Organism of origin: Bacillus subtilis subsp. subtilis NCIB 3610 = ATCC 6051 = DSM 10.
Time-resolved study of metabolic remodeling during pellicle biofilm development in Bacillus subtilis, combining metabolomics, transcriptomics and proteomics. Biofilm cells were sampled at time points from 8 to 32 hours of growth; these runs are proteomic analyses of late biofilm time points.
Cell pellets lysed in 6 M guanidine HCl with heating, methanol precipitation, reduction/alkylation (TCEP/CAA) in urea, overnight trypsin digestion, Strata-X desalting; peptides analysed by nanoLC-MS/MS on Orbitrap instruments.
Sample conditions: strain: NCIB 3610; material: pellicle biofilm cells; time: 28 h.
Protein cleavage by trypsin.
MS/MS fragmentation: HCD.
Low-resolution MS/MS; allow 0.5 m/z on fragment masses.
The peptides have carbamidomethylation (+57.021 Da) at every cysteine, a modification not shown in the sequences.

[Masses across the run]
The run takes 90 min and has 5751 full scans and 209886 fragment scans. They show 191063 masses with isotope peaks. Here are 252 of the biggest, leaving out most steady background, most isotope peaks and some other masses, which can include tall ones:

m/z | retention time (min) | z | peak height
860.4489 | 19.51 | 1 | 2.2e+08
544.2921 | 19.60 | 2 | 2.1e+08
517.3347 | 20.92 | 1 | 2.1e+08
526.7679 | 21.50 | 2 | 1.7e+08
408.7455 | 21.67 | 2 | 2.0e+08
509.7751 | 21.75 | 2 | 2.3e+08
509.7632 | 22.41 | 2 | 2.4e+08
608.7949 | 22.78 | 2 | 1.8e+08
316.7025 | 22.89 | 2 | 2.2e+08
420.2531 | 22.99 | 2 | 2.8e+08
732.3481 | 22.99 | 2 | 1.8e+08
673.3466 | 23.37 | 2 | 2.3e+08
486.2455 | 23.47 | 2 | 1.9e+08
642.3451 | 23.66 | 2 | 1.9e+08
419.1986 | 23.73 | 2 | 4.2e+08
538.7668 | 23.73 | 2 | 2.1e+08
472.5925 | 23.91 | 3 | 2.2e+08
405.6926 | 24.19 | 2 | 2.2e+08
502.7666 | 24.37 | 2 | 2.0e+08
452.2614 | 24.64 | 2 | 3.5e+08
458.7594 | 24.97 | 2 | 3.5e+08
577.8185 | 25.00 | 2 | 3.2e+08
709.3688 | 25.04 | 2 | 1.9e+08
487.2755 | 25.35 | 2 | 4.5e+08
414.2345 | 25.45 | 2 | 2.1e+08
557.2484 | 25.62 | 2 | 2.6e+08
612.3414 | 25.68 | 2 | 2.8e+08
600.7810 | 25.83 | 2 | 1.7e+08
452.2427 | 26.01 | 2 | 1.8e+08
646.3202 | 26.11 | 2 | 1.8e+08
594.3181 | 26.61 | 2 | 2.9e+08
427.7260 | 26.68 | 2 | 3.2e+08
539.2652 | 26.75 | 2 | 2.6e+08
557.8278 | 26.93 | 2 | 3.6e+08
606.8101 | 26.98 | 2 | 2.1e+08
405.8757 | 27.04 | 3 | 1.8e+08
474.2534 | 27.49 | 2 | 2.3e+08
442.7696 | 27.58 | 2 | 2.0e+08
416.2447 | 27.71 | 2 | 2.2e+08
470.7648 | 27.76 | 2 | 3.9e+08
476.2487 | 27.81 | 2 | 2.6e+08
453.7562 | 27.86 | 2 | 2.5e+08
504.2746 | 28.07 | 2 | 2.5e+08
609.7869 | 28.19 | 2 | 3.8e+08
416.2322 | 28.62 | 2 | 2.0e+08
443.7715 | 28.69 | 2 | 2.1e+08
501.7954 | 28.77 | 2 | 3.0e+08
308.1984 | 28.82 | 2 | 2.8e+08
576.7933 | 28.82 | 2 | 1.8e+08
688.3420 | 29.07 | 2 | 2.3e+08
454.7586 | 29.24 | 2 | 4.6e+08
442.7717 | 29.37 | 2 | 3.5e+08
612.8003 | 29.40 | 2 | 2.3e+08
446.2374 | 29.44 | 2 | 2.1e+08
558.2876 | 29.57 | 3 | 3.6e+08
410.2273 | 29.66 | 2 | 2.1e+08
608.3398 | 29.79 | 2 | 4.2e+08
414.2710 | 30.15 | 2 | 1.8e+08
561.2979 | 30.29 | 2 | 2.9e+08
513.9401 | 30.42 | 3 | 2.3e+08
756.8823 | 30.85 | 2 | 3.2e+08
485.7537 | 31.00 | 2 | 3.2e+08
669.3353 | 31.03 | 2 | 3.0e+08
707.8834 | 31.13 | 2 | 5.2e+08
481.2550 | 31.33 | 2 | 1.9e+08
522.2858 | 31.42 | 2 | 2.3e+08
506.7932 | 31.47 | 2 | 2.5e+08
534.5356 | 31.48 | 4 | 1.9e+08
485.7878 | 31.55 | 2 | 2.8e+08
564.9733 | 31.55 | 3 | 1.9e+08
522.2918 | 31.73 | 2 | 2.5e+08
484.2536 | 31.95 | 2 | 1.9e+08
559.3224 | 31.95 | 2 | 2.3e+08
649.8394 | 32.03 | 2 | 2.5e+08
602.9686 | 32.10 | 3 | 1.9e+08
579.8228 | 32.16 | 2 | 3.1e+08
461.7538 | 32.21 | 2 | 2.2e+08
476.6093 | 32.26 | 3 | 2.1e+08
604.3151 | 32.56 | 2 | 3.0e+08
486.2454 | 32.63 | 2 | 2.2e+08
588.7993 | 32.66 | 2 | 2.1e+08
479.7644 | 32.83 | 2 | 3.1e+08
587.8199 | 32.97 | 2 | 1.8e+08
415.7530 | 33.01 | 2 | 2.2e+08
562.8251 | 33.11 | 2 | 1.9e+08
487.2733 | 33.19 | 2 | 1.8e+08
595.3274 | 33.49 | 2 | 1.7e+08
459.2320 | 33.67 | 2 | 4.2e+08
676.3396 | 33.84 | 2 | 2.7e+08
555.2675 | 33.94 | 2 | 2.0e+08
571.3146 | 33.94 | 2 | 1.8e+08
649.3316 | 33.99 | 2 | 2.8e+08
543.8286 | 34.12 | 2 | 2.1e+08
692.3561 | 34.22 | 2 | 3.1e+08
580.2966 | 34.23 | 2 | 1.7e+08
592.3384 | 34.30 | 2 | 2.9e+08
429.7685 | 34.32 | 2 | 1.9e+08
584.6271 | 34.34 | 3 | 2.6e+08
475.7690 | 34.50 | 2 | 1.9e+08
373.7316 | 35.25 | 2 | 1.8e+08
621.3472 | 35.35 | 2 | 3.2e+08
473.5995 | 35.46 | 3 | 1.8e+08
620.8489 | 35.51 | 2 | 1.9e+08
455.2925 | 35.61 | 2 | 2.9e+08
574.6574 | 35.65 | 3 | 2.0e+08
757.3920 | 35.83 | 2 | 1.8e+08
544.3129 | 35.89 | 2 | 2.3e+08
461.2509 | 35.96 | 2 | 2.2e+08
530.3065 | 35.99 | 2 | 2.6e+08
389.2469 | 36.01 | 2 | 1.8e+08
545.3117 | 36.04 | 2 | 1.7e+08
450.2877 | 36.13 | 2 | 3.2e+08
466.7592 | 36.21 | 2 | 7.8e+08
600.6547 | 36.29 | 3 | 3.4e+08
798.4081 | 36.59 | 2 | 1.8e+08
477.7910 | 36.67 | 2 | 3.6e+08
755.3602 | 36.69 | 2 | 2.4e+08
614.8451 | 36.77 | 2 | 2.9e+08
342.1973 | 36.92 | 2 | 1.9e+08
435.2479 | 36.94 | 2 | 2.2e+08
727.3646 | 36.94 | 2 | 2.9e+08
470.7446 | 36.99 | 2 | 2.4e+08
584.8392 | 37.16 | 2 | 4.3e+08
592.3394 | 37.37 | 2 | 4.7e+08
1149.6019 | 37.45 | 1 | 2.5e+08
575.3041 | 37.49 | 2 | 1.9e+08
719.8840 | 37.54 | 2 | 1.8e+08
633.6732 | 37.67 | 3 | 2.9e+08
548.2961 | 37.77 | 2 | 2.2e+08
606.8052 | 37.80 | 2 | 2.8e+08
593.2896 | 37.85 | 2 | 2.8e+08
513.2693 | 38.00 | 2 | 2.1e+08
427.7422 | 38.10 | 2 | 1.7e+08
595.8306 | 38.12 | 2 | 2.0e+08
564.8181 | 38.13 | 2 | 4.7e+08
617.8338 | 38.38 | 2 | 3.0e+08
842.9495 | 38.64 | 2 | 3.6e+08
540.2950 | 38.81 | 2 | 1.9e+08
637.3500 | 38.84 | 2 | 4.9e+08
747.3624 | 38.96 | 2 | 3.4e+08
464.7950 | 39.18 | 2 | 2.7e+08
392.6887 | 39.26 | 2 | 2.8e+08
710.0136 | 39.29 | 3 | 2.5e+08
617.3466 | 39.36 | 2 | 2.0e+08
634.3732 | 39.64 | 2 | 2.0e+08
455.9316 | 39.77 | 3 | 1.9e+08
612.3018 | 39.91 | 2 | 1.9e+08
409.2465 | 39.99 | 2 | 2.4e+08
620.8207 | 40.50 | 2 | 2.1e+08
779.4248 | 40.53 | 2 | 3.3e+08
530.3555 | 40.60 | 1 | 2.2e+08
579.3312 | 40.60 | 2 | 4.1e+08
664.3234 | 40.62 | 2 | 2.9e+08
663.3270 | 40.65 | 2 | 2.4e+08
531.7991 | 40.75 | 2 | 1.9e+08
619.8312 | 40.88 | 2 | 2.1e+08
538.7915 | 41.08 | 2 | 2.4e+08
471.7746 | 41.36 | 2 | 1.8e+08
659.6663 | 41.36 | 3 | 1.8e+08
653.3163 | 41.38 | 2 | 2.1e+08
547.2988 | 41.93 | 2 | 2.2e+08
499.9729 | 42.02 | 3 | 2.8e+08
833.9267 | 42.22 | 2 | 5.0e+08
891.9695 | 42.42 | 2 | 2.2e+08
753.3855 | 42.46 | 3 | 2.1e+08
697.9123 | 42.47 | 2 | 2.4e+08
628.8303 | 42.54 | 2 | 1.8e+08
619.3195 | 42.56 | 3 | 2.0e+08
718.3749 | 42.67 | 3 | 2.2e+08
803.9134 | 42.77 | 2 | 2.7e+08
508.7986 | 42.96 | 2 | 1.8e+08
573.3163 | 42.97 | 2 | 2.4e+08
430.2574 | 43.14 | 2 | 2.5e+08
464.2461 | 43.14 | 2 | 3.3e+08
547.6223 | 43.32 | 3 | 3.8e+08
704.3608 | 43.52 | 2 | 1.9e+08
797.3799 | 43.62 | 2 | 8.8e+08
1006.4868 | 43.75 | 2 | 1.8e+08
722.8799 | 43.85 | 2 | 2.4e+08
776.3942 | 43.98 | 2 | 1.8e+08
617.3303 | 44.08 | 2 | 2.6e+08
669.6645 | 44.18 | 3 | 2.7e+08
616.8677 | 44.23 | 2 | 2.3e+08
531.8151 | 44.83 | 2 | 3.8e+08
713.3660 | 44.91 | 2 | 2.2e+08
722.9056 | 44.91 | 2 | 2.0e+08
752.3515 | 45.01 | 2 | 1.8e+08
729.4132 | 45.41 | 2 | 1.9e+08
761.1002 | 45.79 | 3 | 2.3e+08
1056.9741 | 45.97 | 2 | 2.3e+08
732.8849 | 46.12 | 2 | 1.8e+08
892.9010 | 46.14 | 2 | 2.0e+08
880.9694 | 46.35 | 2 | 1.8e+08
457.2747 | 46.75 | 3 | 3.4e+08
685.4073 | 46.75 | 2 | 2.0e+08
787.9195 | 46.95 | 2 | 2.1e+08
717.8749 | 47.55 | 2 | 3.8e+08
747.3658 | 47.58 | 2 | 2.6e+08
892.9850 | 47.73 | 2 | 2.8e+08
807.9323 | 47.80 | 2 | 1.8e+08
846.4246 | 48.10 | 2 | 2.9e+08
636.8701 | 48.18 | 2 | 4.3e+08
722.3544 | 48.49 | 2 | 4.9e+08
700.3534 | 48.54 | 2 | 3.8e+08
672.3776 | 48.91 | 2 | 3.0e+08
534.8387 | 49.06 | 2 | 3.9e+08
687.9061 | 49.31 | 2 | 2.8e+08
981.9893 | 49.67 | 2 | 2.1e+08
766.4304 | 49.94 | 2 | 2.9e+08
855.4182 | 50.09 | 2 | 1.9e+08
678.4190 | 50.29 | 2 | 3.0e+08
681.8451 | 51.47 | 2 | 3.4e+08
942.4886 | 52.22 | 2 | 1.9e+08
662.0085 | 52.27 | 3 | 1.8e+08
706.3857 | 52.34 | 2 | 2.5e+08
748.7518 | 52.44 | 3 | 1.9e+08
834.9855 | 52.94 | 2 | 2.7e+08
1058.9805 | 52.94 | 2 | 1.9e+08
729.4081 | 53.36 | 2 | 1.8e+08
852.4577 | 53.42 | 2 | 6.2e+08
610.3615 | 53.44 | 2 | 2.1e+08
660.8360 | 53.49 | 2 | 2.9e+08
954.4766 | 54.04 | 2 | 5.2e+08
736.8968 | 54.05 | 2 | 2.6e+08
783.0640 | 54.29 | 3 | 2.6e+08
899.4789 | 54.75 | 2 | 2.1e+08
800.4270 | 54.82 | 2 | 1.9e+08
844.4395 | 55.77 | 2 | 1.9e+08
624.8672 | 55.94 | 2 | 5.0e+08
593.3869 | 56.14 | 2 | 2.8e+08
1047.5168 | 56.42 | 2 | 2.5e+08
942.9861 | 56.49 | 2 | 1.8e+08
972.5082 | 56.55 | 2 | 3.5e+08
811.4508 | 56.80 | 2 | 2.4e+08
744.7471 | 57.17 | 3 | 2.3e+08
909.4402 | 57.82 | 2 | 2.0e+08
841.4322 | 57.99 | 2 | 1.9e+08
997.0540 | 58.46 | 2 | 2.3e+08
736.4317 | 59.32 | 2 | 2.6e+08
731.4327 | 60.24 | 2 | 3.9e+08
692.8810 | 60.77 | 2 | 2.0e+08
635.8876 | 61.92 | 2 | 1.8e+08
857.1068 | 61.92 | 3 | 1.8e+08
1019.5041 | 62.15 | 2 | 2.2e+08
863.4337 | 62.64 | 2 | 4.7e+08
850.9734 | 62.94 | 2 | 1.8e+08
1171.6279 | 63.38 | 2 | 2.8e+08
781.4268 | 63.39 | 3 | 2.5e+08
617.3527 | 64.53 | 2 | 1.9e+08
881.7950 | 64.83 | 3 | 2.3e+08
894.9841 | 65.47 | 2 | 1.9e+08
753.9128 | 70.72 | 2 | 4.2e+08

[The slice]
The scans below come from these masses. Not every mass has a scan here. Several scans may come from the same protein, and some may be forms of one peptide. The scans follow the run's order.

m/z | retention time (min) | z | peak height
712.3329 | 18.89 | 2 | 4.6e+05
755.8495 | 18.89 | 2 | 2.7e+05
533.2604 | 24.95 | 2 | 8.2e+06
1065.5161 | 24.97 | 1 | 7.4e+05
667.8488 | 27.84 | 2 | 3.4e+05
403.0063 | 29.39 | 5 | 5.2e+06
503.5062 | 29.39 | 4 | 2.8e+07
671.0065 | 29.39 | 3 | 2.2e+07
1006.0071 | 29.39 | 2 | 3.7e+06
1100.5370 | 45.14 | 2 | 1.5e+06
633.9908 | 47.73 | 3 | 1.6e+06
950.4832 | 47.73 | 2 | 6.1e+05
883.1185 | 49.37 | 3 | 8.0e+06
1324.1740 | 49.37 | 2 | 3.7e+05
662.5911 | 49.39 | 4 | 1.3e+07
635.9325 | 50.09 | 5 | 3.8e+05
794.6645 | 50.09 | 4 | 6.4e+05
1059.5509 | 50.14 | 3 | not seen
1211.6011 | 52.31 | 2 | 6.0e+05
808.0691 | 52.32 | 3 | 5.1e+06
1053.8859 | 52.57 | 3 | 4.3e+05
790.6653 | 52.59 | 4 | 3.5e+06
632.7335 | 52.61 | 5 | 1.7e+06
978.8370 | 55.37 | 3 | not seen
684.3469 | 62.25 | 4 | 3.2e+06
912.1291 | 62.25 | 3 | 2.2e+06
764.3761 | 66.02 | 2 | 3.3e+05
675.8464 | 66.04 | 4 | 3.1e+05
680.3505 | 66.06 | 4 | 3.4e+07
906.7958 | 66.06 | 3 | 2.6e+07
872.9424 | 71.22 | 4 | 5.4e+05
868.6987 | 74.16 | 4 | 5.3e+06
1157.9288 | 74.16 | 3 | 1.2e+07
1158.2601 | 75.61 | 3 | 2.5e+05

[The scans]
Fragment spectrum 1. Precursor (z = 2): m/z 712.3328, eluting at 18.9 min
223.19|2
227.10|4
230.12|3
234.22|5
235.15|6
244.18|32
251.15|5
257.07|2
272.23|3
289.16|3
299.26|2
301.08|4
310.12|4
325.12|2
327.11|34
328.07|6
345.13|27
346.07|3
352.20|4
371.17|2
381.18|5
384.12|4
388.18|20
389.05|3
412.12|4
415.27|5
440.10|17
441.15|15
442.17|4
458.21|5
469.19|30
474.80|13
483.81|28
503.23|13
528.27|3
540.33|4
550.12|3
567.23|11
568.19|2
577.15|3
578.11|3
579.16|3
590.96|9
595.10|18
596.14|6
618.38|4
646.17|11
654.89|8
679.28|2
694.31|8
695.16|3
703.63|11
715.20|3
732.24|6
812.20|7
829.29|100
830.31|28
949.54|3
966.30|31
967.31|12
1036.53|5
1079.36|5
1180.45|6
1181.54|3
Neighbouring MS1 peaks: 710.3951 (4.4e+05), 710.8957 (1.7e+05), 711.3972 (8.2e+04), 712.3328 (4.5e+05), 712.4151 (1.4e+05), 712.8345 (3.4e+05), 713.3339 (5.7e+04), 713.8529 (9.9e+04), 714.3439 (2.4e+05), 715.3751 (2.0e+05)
Peaks accounted for:
289.16 → y2 +NR
388.18 → y3 +V
503.23 → y4 +D
732.24 → y6 +ND
829.29 → y7 +P
415.27 → y7(2+)
966.30 → y8 +H
483.81 → y8(2+)
1079.36 → y9 +I
540.33 → y9(2+)
1180.45 → y10 +T
590.96 → y10(2+)
654.89 → y11(2+) +Q
244.18 → b2 +DQ
345.13 → b3 +T
458.21 → b4 +I
595.10 → b5 +H
371.17 → y3-NH3
715.20 → y6-NH3
812.20 → y7-NH3
474.80 → y8-H2O(2+)
227.10 → b2-NH3
327.11 → b3-H2O
440.10 → b4-H2O
577.15 → b5-H2O
567.23 → a5
389.05 → y3 13C
596.14 → b5 13C
830.31 → y7 13C
967.31 → y8 13C
1181.54 → y10 13C
Potential peptides:
#1 DQTIHPNDDVNR (confidence 99%)
Protein: Fumarate hydratase class II (fumC, P07343)

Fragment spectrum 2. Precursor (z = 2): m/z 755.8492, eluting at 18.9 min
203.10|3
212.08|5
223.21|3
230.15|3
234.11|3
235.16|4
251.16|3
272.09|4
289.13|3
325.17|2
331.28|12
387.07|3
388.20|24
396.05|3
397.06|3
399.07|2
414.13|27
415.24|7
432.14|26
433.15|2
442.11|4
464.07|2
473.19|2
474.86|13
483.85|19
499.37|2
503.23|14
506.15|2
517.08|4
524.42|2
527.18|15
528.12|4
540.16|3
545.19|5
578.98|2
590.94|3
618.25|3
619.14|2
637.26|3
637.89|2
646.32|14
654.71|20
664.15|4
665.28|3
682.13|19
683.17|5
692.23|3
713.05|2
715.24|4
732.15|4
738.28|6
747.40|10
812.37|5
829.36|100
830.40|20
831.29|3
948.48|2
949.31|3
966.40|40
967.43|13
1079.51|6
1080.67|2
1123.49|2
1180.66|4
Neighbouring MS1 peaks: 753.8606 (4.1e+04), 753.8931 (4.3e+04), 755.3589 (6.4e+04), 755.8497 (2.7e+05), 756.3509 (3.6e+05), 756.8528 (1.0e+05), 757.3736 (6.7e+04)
Against scan 1, this peptide measures about 87.03 Da heavier. The two peak together, so the shorter may have broken off the longer in the ion source. The peaks in common include that scan's y3, y4, y7, y8, y8(2+), y9, y10 and y11(2+). Moved by the same mass: that scan's b2 to 331.28 (b3 here), b3 to 432.14 (b4 here), b4 to 545.19 (b5 here).
Peaks accounted for:
289.13 → y2 +NR
388.20 → y3 +V
503.23 → y4 +D
618.25 → y5 +D
829.36 → y7 +PN
966.40 → y8 +H
483.85 → y8(2+)
1079.51 → y9 +I
1180.66 → y10 +T
654.71 → y11(2+) +Q
203.10 → b2 +SD
331.28 → b3 +Q
432.14 → b4 +T
545.19 → b5 +I
1123.49 → b10
272.09 → y2-NH3
715.24 → y6-NH3
812.37 → y7-NH3
948.48 → y8-H2O
949.31 → y8-NH3
474.86 → y8-H2O(2+)
414.13 → b4-H2O
527.18 → b5-H2O
415.24 → b4-H2O 13C
433.15 → b4 13C
830.40 → y7 13C
967.43 → y8 13C
1080.67 → y9 13C
Potential peptides:
#1 SDQTIHPNDDVNR (confidence 99%)
Protein: Fumarate hydratase class II (fumC, P07343)

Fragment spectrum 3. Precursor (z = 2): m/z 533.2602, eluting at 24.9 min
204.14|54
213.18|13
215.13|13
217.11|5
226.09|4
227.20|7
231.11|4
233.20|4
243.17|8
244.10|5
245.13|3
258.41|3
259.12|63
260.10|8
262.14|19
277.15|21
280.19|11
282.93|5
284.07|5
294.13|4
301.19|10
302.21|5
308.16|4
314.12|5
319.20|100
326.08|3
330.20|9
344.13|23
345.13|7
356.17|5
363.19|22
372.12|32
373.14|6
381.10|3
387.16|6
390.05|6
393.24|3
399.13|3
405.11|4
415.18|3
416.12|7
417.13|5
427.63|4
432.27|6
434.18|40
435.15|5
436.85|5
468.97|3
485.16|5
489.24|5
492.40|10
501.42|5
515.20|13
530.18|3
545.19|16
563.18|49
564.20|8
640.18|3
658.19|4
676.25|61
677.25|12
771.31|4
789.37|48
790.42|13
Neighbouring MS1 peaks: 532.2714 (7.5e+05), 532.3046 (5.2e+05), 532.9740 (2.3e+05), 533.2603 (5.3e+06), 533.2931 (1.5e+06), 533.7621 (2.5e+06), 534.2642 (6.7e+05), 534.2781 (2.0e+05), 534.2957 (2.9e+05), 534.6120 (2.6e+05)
Peaks accounted for:
262.14 → y2 +DK
363.19 → y3 +T
434.18 → y4 +A
563.18 → y5 +E
676.25 → y6 +L
789.37 → y7 +I
277.15 → b2 +EM[Oxidation]
390.05 → b3 +I
416.12 → y4-H2O
545.19 → y5-H2O
771.31 → y7-H2O
259.12 → b2-H2O
372.12 → b3-H2O
485.16 → b4-H2O
435.15 → y4 13C
564.20 → y5 13C
677.25 → y6 13C
790.42 → y7 13C
Potential peptides:
#1 EM[Oxidation]ILEATDK (confidence 99%)
Protein: Fumarate hydratase class II (fumC, P07343)

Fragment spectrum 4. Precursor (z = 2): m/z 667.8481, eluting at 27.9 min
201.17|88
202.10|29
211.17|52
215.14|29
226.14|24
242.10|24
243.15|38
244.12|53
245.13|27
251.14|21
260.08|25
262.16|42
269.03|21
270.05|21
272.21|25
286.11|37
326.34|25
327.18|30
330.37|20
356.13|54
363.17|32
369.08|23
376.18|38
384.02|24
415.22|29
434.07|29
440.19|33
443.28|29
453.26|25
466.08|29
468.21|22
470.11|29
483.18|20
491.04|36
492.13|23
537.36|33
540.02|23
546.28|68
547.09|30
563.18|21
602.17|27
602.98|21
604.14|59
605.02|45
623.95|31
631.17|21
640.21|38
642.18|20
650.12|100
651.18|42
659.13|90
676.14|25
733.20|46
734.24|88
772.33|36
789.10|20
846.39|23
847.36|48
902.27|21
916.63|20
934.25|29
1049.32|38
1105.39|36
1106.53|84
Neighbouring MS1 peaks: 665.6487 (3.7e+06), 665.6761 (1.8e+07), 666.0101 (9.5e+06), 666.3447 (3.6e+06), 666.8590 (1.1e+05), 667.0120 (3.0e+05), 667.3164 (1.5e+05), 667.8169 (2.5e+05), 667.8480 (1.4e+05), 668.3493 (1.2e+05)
Relative to scan 3, this peptide measures about 269.18 Da heavier. Shared peaks include scan 3's y2, y3, y4, y5 and y6. Moved by the same mass: scan 3's b2 to 546.28 (b4 here).
Peaks accounted for:
262.16 → y2 +DK
363.17 → y3 +T
434.07 → y4 +A
563.18 → y5 +E
676.14 → y6 +L
1049.32 → y9 +EMI
286.11 → b2 +SK[Butyryl]
415.22 → b3 +E
546.28 → b4 +M
772.33 → b6 +IL
537.36 → b9(2+) +EAT
269.03 → b2-NH3
642.18 → b5-NH3
547.09 → b4 13C
Potential peptides:
#1 SK[Butyryl]EMILEATDK (confidence 90%)
Protein: Fumarate hydratase class II (fumC, P07343)

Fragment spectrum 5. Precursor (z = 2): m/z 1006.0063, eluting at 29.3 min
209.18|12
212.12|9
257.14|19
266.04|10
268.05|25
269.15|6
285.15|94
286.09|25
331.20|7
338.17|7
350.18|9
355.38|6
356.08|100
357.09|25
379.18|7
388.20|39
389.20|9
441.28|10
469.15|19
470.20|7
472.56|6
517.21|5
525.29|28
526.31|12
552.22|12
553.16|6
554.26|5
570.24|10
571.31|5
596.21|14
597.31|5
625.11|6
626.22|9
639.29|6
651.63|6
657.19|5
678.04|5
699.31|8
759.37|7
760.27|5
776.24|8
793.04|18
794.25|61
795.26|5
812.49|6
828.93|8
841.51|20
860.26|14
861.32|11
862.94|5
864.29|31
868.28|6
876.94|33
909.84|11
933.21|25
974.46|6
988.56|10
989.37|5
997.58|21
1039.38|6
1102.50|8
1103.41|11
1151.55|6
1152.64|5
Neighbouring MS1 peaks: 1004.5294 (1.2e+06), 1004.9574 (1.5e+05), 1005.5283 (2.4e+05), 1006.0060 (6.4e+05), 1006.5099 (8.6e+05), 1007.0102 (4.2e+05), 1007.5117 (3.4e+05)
Peaks accounted for:
331.20 → y3 +ALK
388.20 → y4 +G
525.29 → y5 +H
596.21 → y6 +A
759.37 → y7 +Y
860.26 → y8 +T
1102.50 → y10 +EI
678.04 → y12(2+) +HD
864.29 → y16(2+)
285.15 → b2 +FH
356.08 → b3 +A
469.15 → b4 +L
570.24 → b5 +T
657.19 → b6 +S
794.25 → b7 +H
1151.55 → b10 +DEI
338.17 → b3-H2O
552.22 → b5-H2O
639.29 → b6-H2O
776.24 → b7-H2O
257.14 → a2
441.28 → a4
357.09 → b3 13C
389.20 → y4 13C
470.20 → b4 13C
526.31 → y5 13C
553.16 → b5-H2O 13C
571.31 → b5 13C
597.31 → y6 13C
795.26 → b7 13C
1152.64 → b10 13C
Potential peptides:
#1 FHALTSHDEITYAHGALK (confidence 99%)
Protein: Fumarate hydratase class II (fumC, P07343)

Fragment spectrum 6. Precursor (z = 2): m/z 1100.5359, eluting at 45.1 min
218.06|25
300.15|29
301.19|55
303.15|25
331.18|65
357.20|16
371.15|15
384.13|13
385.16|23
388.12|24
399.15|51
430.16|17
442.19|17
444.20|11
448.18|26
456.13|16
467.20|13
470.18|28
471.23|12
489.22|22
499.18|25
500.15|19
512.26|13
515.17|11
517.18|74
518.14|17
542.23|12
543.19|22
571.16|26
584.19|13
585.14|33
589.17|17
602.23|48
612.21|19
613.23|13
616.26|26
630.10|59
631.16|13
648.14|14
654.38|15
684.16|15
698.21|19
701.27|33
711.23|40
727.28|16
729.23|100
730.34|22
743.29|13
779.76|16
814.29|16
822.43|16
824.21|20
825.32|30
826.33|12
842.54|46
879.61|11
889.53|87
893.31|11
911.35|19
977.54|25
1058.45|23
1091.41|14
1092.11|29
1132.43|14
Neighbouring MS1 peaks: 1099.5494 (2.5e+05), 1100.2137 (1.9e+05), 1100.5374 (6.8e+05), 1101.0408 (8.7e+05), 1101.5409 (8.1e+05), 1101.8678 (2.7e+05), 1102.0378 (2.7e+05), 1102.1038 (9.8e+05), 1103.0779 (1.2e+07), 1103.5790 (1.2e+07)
Peaks accounted for:
301.19 → y3 +PGK
448.18 → y4 +M[Oxidation]
889.53 → y9
1132.43 → y11 +NE
218.06 → b2 +CG
331.18 → b3 +I
388.12 → b4 +G
517.18 → b5 +E
630.10 → b6 +I
729.23 → b7 +V
430.16 → y4-H2O
543.19 → y5-H2O
499.18 → b5-H2O
612.21 → b6-H2O
303.15 → a3
489.22 → a5
842.54 → y16(2+) or b8
1091.41 → p-H2O(2+)
518.14 → b5 13C
631.16 → b6 13C
730.34 → b7 13C
Potential peptides:
#1 CGIGEIVIPENEPGSSIM[Oxidation]PGK (confidence 99%)
Protein: Fumarate hydratase class II (fumC, P07343)

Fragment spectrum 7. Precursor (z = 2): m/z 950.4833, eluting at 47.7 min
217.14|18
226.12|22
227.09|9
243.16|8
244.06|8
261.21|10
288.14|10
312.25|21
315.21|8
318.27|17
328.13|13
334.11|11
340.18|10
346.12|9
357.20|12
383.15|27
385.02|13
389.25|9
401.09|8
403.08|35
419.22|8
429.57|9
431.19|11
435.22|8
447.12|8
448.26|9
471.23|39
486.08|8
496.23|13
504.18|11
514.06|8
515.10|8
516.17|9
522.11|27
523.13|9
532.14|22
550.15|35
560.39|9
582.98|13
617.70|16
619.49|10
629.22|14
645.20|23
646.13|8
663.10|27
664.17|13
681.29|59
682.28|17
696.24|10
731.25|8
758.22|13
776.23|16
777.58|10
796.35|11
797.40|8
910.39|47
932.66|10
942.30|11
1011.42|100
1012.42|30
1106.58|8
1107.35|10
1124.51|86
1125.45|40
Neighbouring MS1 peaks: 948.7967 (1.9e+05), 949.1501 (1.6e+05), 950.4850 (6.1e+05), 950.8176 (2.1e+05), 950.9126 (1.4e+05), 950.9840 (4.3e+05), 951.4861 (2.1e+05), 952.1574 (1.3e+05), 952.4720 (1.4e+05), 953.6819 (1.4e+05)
Peaks accounted for:
312.25 → y2 +HR
383.15 → y3 +A
496.23 → y4 +L
681.29 → y6 +GQ
796.35 → y7 +D
910.39 → y8 +N
1011.42 → y9 +T
1124.51 → y10 +L
619.49 → y11(2+) +L
217.14 → b2 +DT
346.12 → b3 +E
403.08 → b4 +G
550.15 → b5 +F
663.10 → b6 +L
776.23 → b7 +L
1106.58 → y10-H2O
328.13 → b3-H2O
385.02 → b4-H2O
532.14 → b5-H2O
645.20 → b6-H2O
758.22 → b7-H2O
522.11 → a5
646.13 → b6-H2O 13C
664.17 → b6 13C
682.28 → y6 13C
1012.42 → y9 13C
1125.45 → y10 13C
Potential peptides:
#1 DTEGFLLLTNDGQLAHR (confidence 99%)
Protein: Uncharacterized RNA pseudouridine synthase YtzG (ytzG, O32068)

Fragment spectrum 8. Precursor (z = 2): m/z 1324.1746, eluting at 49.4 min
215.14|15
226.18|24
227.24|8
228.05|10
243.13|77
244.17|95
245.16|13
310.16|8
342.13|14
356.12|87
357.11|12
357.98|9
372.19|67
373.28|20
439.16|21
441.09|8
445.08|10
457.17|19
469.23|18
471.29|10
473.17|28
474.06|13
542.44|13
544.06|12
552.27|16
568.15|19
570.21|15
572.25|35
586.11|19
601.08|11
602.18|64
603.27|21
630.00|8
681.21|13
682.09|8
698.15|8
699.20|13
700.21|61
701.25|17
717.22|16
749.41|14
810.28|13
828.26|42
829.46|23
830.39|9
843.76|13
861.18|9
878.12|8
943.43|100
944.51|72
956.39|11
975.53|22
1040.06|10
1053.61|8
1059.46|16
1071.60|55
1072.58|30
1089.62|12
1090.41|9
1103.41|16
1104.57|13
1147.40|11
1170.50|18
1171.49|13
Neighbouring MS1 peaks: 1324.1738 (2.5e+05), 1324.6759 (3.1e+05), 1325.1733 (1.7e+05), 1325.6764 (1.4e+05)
Peaks accounted for:
244.17 → y2 +PK
372.19 → y3 +K
471.29 → y4 +V
602.18 → y5 +M
717.22 → y6 +D
943.43 → y8 +PE
1071.60 → y9 +K
1170.50 → y10 +V
243.13 → b2 +LE
356.12 → b3 +L
469.23 → b4 +L
570.21 → b5 +T
699.20 → b6 +E
828.26 → b7 +E
956.39 → b8 +Q
1103.41 → b9 +F
1053.61 → y9-H2O
552.27 → b5-H2O
681.21 → b6-H2O
810.28 → b7-H2O
215.14 → a2
542.44 → a5
357.11 → b3 13C
373.28 → y3 13C
603.27 → y5 13C
829.46 → b7 13C
944.51 → y8 13C
1072.58 → y9 13C
1104.57 → b9 13C
1171.49 → y10 13C
Potential peptides:
#1 LELLTEEQFNEMVKPEDMVKPK (confidence 99%)
Protein: Fumarate hydratase class II (fumC, P07343)

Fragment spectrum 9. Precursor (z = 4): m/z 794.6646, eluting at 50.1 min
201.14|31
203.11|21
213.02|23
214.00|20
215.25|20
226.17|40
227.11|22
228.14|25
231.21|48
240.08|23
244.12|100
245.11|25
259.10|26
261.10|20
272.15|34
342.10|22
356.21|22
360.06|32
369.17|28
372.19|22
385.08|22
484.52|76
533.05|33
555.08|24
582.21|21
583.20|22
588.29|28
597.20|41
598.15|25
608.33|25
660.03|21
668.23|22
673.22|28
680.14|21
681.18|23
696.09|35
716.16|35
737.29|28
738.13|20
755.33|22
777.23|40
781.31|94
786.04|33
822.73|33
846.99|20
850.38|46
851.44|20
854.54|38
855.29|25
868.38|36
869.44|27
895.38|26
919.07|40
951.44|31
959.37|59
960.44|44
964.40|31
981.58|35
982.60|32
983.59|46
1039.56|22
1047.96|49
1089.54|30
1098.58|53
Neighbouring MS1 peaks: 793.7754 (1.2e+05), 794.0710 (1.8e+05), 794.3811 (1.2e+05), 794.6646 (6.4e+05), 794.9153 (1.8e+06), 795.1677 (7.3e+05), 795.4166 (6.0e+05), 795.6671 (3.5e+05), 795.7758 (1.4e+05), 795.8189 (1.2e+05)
Peaks accounted for:
244.12 → y2 +PK
372.19 → y3 +K
959.37 → y8
781.31 → y13(2+)
854.54 → y14(2+) +F
1047.96 → y17(2+) +EEQ
201.14 → b2 +EA
272.15 → b3 +A
385.08 → b4 +L
755.33 → b7 +KLE
868.38 → b8 +L
981.58 → b9 +L
226.17 → y2-H2O
608.33 → b6-H2O
737.29 → b7-H2O
960.44 → y8 13C
Potential peptides:
#1 EAALKLELLTEEQFNEMVKPEDM[Oxidation]VKPK (confidence 90%)
#2 EAALKLELLTEEQFNEM[Oxidation]VKPEDMVKPK (confidence 10%)
Positional isomers that this scan does not fully resolve.
Protein: Fumarate hydratase class II (fumC, P07343)

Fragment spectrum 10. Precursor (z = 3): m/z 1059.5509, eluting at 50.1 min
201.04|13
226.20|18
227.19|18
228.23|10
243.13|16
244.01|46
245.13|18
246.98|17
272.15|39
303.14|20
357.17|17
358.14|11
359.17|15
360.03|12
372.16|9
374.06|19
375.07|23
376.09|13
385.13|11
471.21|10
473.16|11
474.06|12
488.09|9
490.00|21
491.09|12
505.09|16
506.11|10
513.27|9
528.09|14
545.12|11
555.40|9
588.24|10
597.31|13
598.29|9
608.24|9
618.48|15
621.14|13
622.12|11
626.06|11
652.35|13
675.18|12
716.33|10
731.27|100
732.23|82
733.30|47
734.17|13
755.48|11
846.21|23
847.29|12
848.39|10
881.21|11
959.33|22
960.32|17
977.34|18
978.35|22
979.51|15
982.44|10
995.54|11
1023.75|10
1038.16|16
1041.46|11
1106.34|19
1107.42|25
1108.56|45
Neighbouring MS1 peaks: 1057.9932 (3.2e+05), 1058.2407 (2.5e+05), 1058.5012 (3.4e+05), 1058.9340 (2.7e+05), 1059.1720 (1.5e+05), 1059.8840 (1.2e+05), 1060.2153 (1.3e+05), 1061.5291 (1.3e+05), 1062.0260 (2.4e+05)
Peaks accounted for:
372.16 → y3 +KPK
471.21 → y4 +V
959.33 → y8
201.04 → b2 +EA
272.15 → b3 +A
385.13 → b4 +L
513.27 → b5 +K
755.48 → b7 +LE
995.54 → b17(2+)
608.24 → b6-H2O
244.01 → y2 or a3
960.32 → y8 13C
Potential peptides:
#1 EAALKLELLTEEQFNEMVKPEDM[Oxidation]VKPK selected as M+1 (confidence 95%)
Protein: Fumarate hydratase class II (fumC, P07343)

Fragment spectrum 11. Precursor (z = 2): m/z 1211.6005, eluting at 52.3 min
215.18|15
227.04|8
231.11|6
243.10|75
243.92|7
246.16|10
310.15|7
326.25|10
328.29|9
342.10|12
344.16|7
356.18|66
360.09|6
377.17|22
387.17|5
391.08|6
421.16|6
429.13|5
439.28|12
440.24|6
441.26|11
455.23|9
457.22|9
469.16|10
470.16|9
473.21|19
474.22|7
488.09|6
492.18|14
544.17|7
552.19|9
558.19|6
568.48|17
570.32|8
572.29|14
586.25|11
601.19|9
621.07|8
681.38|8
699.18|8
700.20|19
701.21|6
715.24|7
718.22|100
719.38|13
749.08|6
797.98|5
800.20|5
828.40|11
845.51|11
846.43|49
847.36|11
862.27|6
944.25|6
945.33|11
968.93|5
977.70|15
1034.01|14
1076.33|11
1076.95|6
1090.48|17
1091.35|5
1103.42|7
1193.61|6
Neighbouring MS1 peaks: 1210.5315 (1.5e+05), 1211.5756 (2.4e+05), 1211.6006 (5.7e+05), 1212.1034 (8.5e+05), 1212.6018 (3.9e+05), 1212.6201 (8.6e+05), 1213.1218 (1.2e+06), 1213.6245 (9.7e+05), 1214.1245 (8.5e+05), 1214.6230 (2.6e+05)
Relative to scan 8, the neutral mass is about 225.15 Da lighter. The peaks in common include scan 8's b2, b3, b4, b5, b7 and b9. Shifted by that mass: scan 8's y4 to 246.16 (y2 here), y5 to 377.17 (y3 here), y6 to 492.18 (y4 here), y8 to 718.22 (y6 here), y9 to 846.43 (y7 here).
Peaks accounted for:
246.16 → y2 +VK
377.17 → y3 +M
492.18 → y4 +D
718.22 → y6 +PE
846.43 → y7 +K
945.33 → y8 +V
797.98 → y13(2+)
862.27 → y14(2+) +E
1034.01 → y17(2+) +LTE
1090.48 → y18(2+) +L
243.10 → b2 +LE
356.18 → b3 +L
469.16 → b4 +L
570.32 → b5 +T
828.40 → b7 +EE
1103.42 → b9 +QF
360.09 → y3-NH3
700.20 → y6-H2O
552.19 → b5-H2O
681.38 → b6-H2O
215.18 → a2
328.29 → a3
441.26 → a4
719.38 → y6 13C
847.36 → y7 13C
Potential peptides:
#1 LELLTEEQFNEMVKPEDMVK (confidence 99%)
Protein: Fumarate hydratase class II (fumC, P07343)

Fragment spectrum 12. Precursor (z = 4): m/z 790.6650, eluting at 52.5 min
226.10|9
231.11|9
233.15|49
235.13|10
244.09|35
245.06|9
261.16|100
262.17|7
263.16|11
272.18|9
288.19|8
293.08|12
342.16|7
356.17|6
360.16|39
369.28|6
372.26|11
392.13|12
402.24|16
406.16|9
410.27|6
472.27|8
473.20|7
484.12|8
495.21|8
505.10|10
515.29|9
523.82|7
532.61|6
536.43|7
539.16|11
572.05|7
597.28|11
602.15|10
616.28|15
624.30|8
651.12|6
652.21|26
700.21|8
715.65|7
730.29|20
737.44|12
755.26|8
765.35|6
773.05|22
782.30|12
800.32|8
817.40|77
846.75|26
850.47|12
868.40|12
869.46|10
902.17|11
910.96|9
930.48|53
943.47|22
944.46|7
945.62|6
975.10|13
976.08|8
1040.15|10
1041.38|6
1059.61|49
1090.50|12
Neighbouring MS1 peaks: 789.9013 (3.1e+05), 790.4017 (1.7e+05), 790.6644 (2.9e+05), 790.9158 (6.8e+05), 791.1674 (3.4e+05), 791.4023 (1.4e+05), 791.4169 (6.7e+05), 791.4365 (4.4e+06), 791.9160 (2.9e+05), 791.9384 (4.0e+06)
Relative to scan 9, this peptide measures about 16.00 Da lighter. Shared peaks include that scan's b3, b7, b8 and y3. Moved by the same mass, divided by the ion's charge: that scan's y8 to 943.47, y13(2+) to 773.05, y14(2+) to 846.75.
Peaks accounted for:
372.26 → y3 +KPK
943.47 → y8
472.27 → y8(2+)
536.43 → y9(2+) +K
773.05 → y13(2+)
846.75 → y14(2+) +F
910.96 → y15(2+) +Q
975.10 → y16(2+) +E
1090.50 → y18(2+) +TE
272.18 → b3 +EAA
755.26 → b7
868.40 → b8 +L
226.10 → y2-H2O
495.21 → b5-H2O
737.44 → b7-H2O
850.47 → b8-H2O
244.09 → y2 or a3
944.46 → y8 13C
Potential peptides:
#1 EAALKLELLTEEQFNEMVKPEDMVKPK (confidence 99%)
Protein: Fumarate hydratase class II (fumC, P07343)

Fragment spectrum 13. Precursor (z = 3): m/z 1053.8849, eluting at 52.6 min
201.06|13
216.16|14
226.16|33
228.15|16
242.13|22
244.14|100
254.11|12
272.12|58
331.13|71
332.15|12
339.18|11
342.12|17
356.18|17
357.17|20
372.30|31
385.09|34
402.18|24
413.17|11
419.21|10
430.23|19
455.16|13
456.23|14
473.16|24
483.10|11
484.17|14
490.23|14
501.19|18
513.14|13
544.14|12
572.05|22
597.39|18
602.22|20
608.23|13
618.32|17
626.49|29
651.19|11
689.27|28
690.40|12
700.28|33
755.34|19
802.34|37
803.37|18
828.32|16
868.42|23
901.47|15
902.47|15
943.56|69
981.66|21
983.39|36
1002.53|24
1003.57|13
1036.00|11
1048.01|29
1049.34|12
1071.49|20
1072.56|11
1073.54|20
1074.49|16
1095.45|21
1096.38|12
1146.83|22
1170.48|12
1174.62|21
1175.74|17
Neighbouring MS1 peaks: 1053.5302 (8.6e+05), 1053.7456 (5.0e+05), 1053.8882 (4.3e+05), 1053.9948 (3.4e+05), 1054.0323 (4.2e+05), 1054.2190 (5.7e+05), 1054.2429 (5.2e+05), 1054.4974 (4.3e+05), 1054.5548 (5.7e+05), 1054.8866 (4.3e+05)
The same neutral mass as scan 12, in a different charge state and at about the same time. The peaks in common include scan 12's b3, b7, b8, y3 and y8.
Peaks accounted for:
244.14 → y2 +PK
372.30 → y3 +K
602.22 → y5 +MV
943.56 → y8 +PED
1071.49 → y9 +K
1170.48 → y10 +V
1146.83 → y19(2+)
802.34 → y20(3+) +L
201.06 → b2 +EA
272.12 → b3 +A
385.09 → b4 +L
513.14 → b5 +K
626.49 → b6 +L
755.34 → b7 +E
868.42 → b8 +L
981.66 → b9 +L
226.16 → y2-H2O
254.11 → b3-H2O
1048.01 → p-H2O(3+)
1072.56 → y9 13C
Potential peptides:
#1 EAALKLELLTEEQFNEMVKPEDMVKPK (confidence 99%)
Protein: Fumarate hydratase class II (fumC, P07343)

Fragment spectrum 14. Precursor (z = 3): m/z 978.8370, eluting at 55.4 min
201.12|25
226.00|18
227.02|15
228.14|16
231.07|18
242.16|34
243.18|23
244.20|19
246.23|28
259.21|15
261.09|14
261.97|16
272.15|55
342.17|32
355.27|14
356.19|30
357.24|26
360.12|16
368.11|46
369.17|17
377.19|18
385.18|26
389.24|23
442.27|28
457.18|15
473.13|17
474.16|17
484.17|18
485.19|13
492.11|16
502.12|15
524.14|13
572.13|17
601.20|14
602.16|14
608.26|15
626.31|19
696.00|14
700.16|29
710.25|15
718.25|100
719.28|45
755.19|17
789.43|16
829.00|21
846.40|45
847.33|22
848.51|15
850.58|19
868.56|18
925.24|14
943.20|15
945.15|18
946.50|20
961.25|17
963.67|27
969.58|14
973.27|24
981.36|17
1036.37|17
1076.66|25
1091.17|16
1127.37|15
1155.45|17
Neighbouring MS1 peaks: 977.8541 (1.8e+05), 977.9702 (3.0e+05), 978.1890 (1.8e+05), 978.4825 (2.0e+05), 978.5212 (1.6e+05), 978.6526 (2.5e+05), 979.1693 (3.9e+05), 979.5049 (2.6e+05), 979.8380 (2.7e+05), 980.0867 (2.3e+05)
Compared with scan 12, this peptide measures about 225.14 Da lighter. Shared peaks include scan 12's b3 and b8. Moved by the same mass: scan 12's y8 to 718.25 (y6 here).
Peaks accounted for:
246.23 → y2 +VK
377.19 → y3 +M
492.11 → y4 +D
718.25 → y6 +PE
846.40 → y7 +K
1076.66 → y9 +MV
201.12 → b2 +EA
272.15 → b3 +A
385.18 → b4 +L
626.31 → b6 +KL
868.56 → b8 +EL
228.14 → y2-H2O
719.28 → y6 13C
847.33 → y7 13C
Potential peptides:
#1 EAALKLELLTEEQFNEMVKPEDMVK (confidence 99%)
Protein: Fumarate hydratase class II (fumC, P07343)

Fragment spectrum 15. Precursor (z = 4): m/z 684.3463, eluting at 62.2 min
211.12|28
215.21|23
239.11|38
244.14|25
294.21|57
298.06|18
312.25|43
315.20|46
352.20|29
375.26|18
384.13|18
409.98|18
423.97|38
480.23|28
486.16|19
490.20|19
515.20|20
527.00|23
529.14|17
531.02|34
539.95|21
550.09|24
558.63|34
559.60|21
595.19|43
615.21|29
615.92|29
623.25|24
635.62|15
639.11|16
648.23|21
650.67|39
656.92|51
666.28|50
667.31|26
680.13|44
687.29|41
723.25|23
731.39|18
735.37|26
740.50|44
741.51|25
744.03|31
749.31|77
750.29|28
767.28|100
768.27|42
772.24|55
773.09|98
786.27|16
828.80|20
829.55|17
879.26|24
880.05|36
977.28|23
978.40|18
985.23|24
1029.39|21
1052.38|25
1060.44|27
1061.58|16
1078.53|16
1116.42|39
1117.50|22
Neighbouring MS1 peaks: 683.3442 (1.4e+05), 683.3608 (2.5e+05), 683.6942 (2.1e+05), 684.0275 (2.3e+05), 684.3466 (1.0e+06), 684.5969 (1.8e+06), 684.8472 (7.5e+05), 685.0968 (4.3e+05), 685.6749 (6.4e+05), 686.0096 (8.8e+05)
Peaks accounted for:
550.09 → y4
687.29 → y5 +H
786.27 → y6 +V
1029.39 → y8 +GW
1116.42 → y9 +S
744.03 → y12(2+) +QEI
772.24 → y13(2+) +G
828.80 → y14(2+) +L
879.26 → y15(2+) +T
656.92 → y17(3+) +PL
239.11 → b2 +TH
352.20 → b3 +L
480.23 → b4 +Q
595.19 → b5 +D
298.06 → b5(2+)
666.28 → b6 +A
767.28 → b7 +T
384.13 → b7(2+)
1078.53 → b10 +PLT
539.95 → b10(2+)
648.23 → b6-H2O
749.31 → b7-H2O
1060.44 → b10-H2O
211.12 → a2
515.20 → y8(2+) or y13(3+)
667.31 → b6 13C
768.27 → b7 13C
1061.58 → b10-H2O 13C
1117.50 → y9 13C
Potential peptides:
#1 THLQDATPLTLGQEISGWVHM[Oxidation]LDR (confidence 99%)
Protein: Fumarate hydratase class II (fumC, P07343)

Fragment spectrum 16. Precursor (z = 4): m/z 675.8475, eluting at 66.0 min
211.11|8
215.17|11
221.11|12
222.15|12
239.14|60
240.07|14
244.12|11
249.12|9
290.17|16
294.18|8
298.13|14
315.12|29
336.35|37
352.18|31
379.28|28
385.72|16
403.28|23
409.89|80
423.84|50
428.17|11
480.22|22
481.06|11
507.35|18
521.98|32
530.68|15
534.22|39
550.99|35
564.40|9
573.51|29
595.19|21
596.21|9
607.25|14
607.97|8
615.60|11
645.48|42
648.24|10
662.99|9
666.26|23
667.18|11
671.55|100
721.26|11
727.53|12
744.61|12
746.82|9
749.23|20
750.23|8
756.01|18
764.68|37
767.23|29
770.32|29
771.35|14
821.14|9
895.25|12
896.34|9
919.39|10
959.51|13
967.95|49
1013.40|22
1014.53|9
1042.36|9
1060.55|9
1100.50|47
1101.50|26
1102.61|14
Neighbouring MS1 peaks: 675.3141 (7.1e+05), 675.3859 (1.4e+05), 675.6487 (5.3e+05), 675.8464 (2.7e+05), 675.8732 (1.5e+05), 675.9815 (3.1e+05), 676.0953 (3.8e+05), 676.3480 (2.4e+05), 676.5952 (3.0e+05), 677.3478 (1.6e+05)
Against scan 15, this peptide measures about 34.00 Da lighter. The peaks in common include that scan's b2, b3, b4, b5, b5(2+), b6 and b7. Moved by the same mass, divided by the ion's charge: scan 15's y17(3+) to 645.48.
Peaks accounted for:
290.17 → y2 +DR
403.28 → y3 +L
534.22 → y4 +M
336.35 → y5(2+) +H
770.32 → y6 +V
385.72 → y6(2+)
1013.40 → y8 +GW
507.35 → y8(2+)
1100.50 → y9 +S
550.99 → y9(2+)
764.68 → y13(2+)
821.14 → y14(2+) +L
919.39 → y16(2+) +LT[Dehydrated]
967.95 → y17(2+) +P
645.48 → y17(3+)
239.14 → b2 +TH
352.18 → b3 +L
480.22 → b4 +Q
595.19 → b5 +D
298.13 → b5(2+)
666.26 → b6 +A
767.23 → b7 +T
1060.55 → b10 +PLT[Dehydrated]
744.61 → b14(2+)
221.11 → b2-H2O
648.24 → b6-H2O
211.11 → a2
671.55 → p-H2O(4+)
596.21 → b5 13C
667.18 → b6 13C
771.35 → y6 13C
1014.53 → y8 13C
1101.50 → y9 13C
Potential peptides:
#1 THLQDATPLT[Dehydrated]LGQEISGWVHMLDR (confidence 60%)
#2 THLQDAT[Dehydrated]PLTLGQEISGWVHMLDR (confidence 20%)
Positional isomers that this scan does not fully resolve.
Protein: Fumarate hydratase class II (fumC, P07343), if the peptide is right

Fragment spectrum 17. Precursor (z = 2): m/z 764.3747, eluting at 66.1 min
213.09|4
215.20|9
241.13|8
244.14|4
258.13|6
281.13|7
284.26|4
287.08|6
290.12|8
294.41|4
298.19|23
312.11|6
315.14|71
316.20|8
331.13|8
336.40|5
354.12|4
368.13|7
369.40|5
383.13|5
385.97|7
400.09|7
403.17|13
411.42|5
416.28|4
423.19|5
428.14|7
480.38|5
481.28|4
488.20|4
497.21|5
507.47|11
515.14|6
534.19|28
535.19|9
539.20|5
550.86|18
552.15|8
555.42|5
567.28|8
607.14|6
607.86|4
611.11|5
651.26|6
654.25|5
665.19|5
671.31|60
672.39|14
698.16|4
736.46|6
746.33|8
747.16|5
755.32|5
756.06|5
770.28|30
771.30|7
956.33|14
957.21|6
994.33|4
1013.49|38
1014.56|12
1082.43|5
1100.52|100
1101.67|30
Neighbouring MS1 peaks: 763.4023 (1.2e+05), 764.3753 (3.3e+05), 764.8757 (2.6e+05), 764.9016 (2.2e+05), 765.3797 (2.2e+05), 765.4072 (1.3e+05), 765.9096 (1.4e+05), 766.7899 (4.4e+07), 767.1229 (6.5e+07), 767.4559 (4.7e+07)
Peaks accounted for:
290.12 → y2 +DR
403.17 → y3 +L
534.19 → y4 +M
671.31 → y5 +H
770.28 → y6 +V
956.33 → y7 +W
1013.49 → y8 +G
507.47 → y8(2+)
1100.52 → y9 +S
550.86 → y9(2+)
315.14 → b3 +GQE
428.14 → b4 +I
515.14 → b5 +S
654.25 → y5-NH3
1082.43 → y9-H2O
298.19 → b3-NH3
497.21 → b5-H2O
287.08 → a3
400.09 → a4
755.32 → p-H2O(2+)
535.19 → y4 13C
672.39 → y5 13C
771.30 → y6 13C
957.21 → y7 13C
1014.56 → y8 13C
1101.67 → y9 13C
Potential peptides:
#1 GQEISGWVHMLDR (confidence 99%)
Protein: Fumarate hydratase class II (fumC, P07343)

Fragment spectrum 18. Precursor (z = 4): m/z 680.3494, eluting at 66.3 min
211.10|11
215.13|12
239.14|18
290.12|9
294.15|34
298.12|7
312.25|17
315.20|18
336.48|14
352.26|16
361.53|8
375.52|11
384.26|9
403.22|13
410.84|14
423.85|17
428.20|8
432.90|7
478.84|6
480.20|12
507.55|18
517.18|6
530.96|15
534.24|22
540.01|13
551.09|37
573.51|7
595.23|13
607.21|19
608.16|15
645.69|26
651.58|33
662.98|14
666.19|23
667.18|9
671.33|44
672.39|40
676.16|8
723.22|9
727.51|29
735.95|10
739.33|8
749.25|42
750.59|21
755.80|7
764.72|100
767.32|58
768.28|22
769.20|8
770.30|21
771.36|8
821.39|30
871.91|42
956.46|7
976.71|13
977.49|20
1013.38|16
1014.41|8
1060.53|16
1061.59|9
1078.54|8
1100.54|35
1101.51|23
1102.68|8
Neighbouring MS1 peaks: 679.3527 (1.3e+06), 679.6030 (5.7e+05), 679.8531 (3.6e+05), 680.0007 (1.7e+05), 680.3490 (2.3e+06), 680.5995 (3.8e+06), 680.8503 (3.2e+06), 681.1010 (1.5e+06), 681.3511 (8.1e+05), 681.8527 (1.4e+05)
Relative to scan 15, this peptide measures about 15.99 Da lighter. Shared peaks include scan 15's b4, b5, b5(2+), b6, b7, b7(2+), b10 and b10(2+). Moved by the same mass: scan 15's y4 to 534.24, y5 to 671.33, y6 to 770.30, y8 to 1013.38, y9 to 1100.54.
Peaks accounted for:
290.12 → y2 +DR
403.22 → y3 +L
534.24 → y4 +M
671.33 → y5 +H
770.30 → y6 +V
956.46 → y7 +W
478.84 → y7(2+)
1013.38 → y8 +G
1100.54 → y9 +S
551.09 → y9(2+)
735.95 → y12(2+) +QEI
764.72 → y13(2+) +G
871.91 → y15(2+) +TL
976.71 → y17(2+) +PL
651.58 → y17(3+)
239.14 → b2 +TH
352.26 → b3 +L
480.20 → b4 +Q
595.23 → b5 +D
298.12 → b5(2+)
666.19 → b6 +A
767.32 → b7 +T
384.26 → b7(2+)
432.90 → b8(2+) +P
977.49 → b9 +L
1078.54 → b10 +T
540.01 → b10(2+)
517.18 → y4-NH3
749.25 → b7-H2O
1060.53 → b10-H2O
211.10 → a2
739.33 → a7
676.16 → p-H2O(4+)
667.18 → b6 13C
768.28 → b7 13C
771.36 → y6 13C
1014.41 → y8 13C
1061.59 → b10-H2O 13C
1101.51 → y9 13C
Potential peptides:
#1 THLQDATPLTLGQEISGWVHMLDR (confidence 99%)
Protein: Fumarate hydratase class II (fumC, P07343)

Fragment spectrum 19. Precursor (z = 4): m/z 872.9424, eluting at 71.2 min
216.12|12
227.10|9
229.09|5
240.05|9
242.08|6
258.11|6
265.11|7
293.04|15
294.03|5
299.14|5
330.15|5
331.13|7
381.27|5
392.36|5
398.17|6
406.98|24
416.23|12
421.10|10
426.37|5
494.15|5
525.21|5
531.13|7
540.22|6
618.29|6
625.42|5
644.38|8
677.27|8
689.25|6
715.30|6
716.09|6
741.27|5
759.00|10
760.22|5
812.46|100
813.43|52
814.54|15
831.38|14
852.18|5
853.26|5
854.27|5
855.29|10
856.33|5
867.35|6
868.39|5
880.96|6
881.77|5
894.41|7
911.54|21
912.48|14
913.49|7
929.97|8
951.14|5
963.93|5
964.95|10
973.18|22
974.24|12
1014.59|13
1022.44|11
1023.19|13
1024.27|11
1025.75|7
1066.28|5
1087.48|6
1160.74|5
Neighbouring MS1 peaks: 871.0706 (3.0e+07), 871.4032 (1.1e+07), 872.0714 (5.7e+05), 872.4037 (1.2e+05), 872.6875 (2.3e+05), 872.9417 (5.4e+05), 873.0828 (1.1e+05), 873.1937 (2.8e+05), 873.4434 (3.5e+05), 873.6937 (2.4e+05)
Peaks accounted for:
416.23 → y3 +QLR
644.38 → y5 +LD
812.46 → y7 +PA
406.98 → y7(2+)
911.54 → y8 +V
216.12 → b2 +SQ
867.35 → b8
831.38 → b16(2+)
880.96 → b17(2+) +V
973.18 → b19(2+) +LA
1022.44 → b20(2+) +V
813.43 → y7 13C
912.48 → y8 13C
Potential peptides:
#1 SQSSNDTFPTAM[Oxidation]HVAAVLAVYEQ[Deamidated]LVPALDQLR (confidence 30%)
Protein: Fumarate hydratase class II (fumC, P07343), if the peptide is right

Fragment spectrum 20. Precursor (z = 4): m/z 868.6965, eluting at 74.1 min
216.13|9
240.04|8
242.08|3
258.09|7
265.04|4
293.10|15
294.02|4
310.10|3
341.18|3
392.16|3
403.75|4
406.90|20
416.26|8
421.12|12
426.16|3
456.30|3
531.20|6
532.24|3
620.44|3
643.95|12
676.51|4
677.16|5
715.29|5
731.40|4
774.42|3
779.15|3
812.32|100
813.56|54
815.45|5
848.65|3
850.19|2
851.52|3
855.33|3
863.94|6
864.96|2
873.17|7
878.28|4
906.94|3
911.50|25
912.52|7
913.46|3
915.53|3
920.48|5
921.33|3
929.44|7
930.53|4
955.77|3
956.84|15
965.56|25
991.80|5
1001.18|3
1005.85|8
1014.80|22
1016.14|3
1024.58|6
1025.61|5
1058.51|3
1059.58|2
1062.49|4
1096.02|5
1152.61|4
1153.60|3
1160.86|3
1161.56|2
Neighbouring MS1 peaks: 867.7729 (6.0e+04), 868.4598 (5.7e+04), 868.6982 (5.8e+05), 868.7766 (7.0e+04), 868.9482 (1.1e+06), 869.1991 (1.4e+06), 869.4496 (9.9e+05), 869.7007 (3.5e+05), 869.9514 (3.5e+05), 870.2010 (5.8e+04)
Peaks accounted for:
416.26 → y3 +QLR
531.20 → y4 +D
715.29 → y6 +AL
812.32 → y7 +P
406.90 → y7(2+)
911.50 → y8 +V
1024.58 → y9 +L
1152.61 → y10 +Q
216.13 → b2 +SQ
929.44 → b18(2+)
1014.80 → b20(2+) +AV
1096.02 → b21(2+) +Y
912.52 → y8 13C
1025.61 → y9 13C
1153.60 → y10 13C
Potential peptides:
#1 SQSSNDTFPTAMHVAAVLAVYEQLVPALDQLR (confidence 90%)
Protein: Fumarate hydratase class II (fumC, P07343)

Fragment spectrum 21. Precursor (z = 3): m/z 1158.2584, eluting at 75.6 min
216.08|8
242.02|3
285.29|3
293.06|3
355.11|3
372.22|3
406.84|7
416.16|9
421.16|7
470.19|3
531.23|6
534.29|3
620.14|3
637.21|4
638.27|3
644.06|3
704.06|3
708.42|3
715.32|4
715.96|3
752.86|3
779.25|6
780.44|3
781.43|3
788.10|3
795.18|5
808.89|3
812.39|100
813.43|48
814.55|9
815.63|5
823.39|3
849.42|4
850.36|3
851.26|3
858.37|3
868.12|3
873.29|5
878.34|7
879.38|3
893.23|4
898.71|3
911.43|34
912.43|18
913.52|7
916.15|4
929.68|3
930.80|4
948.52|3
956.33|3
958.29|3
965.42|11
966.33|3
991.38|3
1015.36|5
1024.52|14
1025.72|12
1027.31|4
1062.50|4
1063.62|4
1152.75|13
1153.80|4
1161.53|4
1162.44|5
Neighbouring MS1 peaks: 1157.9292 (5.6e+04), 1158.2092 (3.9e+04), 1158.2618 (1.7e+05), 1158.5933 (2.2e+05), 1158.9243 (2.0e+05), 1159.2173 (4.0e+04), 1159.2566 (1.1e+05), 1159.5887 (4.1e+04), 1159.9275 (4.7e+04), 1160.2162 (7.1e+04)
Relative to scan 20, the neutral mass is about 1.00 Da heavier. Recurring here: scan 20's b2, y3, y4, y6, y7, y8 and y9.
Peaks accounted for:
416.16 → y3 +QLR
531.23 → y4 +D
715.32 → y6 +AL
812.39 → y7 +P
911.43 → y8 +V
1024.52 → y9 +L
216.08 → b2 +SQ
620.14 → b6
873.29 → b17(2+)
851.26 → b8-NH3
965.42 → b9 or b19(2+)
813.43 → y7 13C
912.43 → y8 13C
Potential peptides:
#1 SQSSN[Deamidated]DTFPTAMHVAAVLAVYEQLVPALDQLR (confidence 90%)
#2 SQSSNDTFPTAMHVAAVLAVYEQLVPALDQLR selected as M+1 (confidence 5%)
Deamidation and a 13C precursor both add about 1 Da.
Protein: Fumarate hydratase class II (fumC, P07343)

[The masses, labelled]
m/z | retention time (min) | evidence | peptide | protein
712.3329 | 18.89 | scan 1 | DQTIHPNDDVNR | fumC
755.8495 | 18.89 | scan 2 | SDQTIHPNDDVNR | fumC
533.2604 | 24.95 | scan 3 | EM[Oxidation]ILEATDK | fumC
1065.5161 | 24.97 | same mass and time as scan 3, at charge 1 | EM[Oxidation]ILEATDK | fumC
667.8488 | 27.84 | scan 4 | SK[Butyryl]EMILEATDK | fumC
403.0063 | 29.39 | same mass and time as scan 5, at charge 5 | FHALTSHDEITYAHGALK | fumC
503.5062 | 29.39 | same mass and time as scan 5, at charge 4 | FHALTSHDEITYAHGALK | fumC
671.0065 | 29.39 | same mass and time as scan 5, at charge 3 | FHALTSHDEITYAHGALK | fumC
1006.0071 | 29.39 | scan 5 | FHALTSHDEITYAHGALK | fumC
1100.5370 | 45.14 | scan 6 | CGIGEIVIPENEPGSSIM[Oxidation]PGK | fumC
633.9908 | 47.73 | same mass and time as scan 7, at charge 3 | DTEGFLLLTNDGQLAHR | ytzG
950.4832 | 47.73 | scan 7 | DTEGFLLLTNDGQLAHR | ytzG
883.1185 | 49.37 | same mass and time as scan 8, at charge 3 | LELLTEEQFNEMVKPEDMVKPK | fumC
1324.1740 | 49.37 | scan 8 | LELLTEEQFNEMVKPEDMVKPK | fumC
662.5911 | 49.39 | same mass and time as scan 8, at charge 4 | LELLTEEQFNEMVKPEDMVKPK | fumC
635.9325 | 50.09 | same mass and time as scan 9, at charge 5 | EAALKLELLTEEQFNEMVKPEDM[Oxidation]VKPK (site uncertain) | fumC
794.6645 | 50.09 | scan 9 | EAALKLELLTEEQFNEMVKPEDM[Oxidation]VKPK (site uncertain) | fumC
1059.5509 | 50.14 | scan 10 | EAALKLELLTEEQFNEMVKPEDM[Oxidation]VKPK selected as M+1 | fumC
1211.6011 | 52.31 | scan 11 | LELLTEEQFNEMVKPEDMVK | fumC
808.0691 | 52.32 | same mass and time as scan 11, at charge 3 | LELLTEEQFNEMVKPEDMVK | fumC
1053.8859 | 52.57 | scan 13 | EAALKLELLTEEQFNEMVKPEDMVKPK | fumC
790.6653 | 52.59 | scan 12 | EAALKLELLTEEQFNEMVKPEDMVKPK | fumC
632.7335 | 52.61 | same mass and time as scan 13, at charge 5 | EAALKLELLTEEQFNEMVKPEDMVKPK | fumC
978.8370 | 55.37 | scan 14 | EAALKLELLTEEQFNEMVKPEDMVK | fumC
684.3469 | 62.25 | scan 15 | THLQDATPLTLGQEISGWVHM[Oxidation]LDR | fumC
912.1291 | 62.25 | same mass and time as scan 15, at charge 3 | THLQDATPLTLGQEISGWVHM[Oxidation]LDR | fumC
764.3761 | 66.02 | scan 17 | GQEISGWVHMLDR | fumC
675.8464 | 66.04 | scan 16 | THLQDATPLT[Dehydrated]LGQEISGWVHMLDR (uncertain) | fumC, if the peptide is right
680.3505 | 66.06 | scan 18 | THLQDATPLTLGQEISGWVHMLDR | fumC
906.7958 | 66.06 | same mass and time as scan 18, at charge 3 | THLQDATPLTLGQEISGWVHMLDR | fumC
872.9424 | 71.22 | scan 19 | SQSSNDTFPTAM[Oxidation]HVAAVLAVYEQ[Deamidated]LVPALDQLR (only a guess) | fumC, if the peptide is right
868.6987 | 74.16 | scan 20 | SQSSNDTFPTAMHVAAVLAVYEQLVPALDQLR | fumC
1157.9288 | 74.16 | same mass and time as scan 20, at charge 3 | SQSSNDTFPTAMHVAAVLAVYEQLVPALDQLR | fumC
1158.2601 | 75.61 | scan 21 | SQSSN[Deamidated]DTFPTAMHVAAVLAVYEQLVPALDQLR | fumC

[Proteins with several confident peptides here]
- Scans 1, 2, 3, 4, 5, 6, 8, 9, 10, 11, 12, 13, 14, 15, 17, 18, 20 and 21: 13 peptides of Fumarate hydratase class II (fumC, P07343). These scans cover residues 122-166, 185-219, 263-280, 302-322 and 435-461 of its 462 residues. Scans 16 and 19 may belong here too.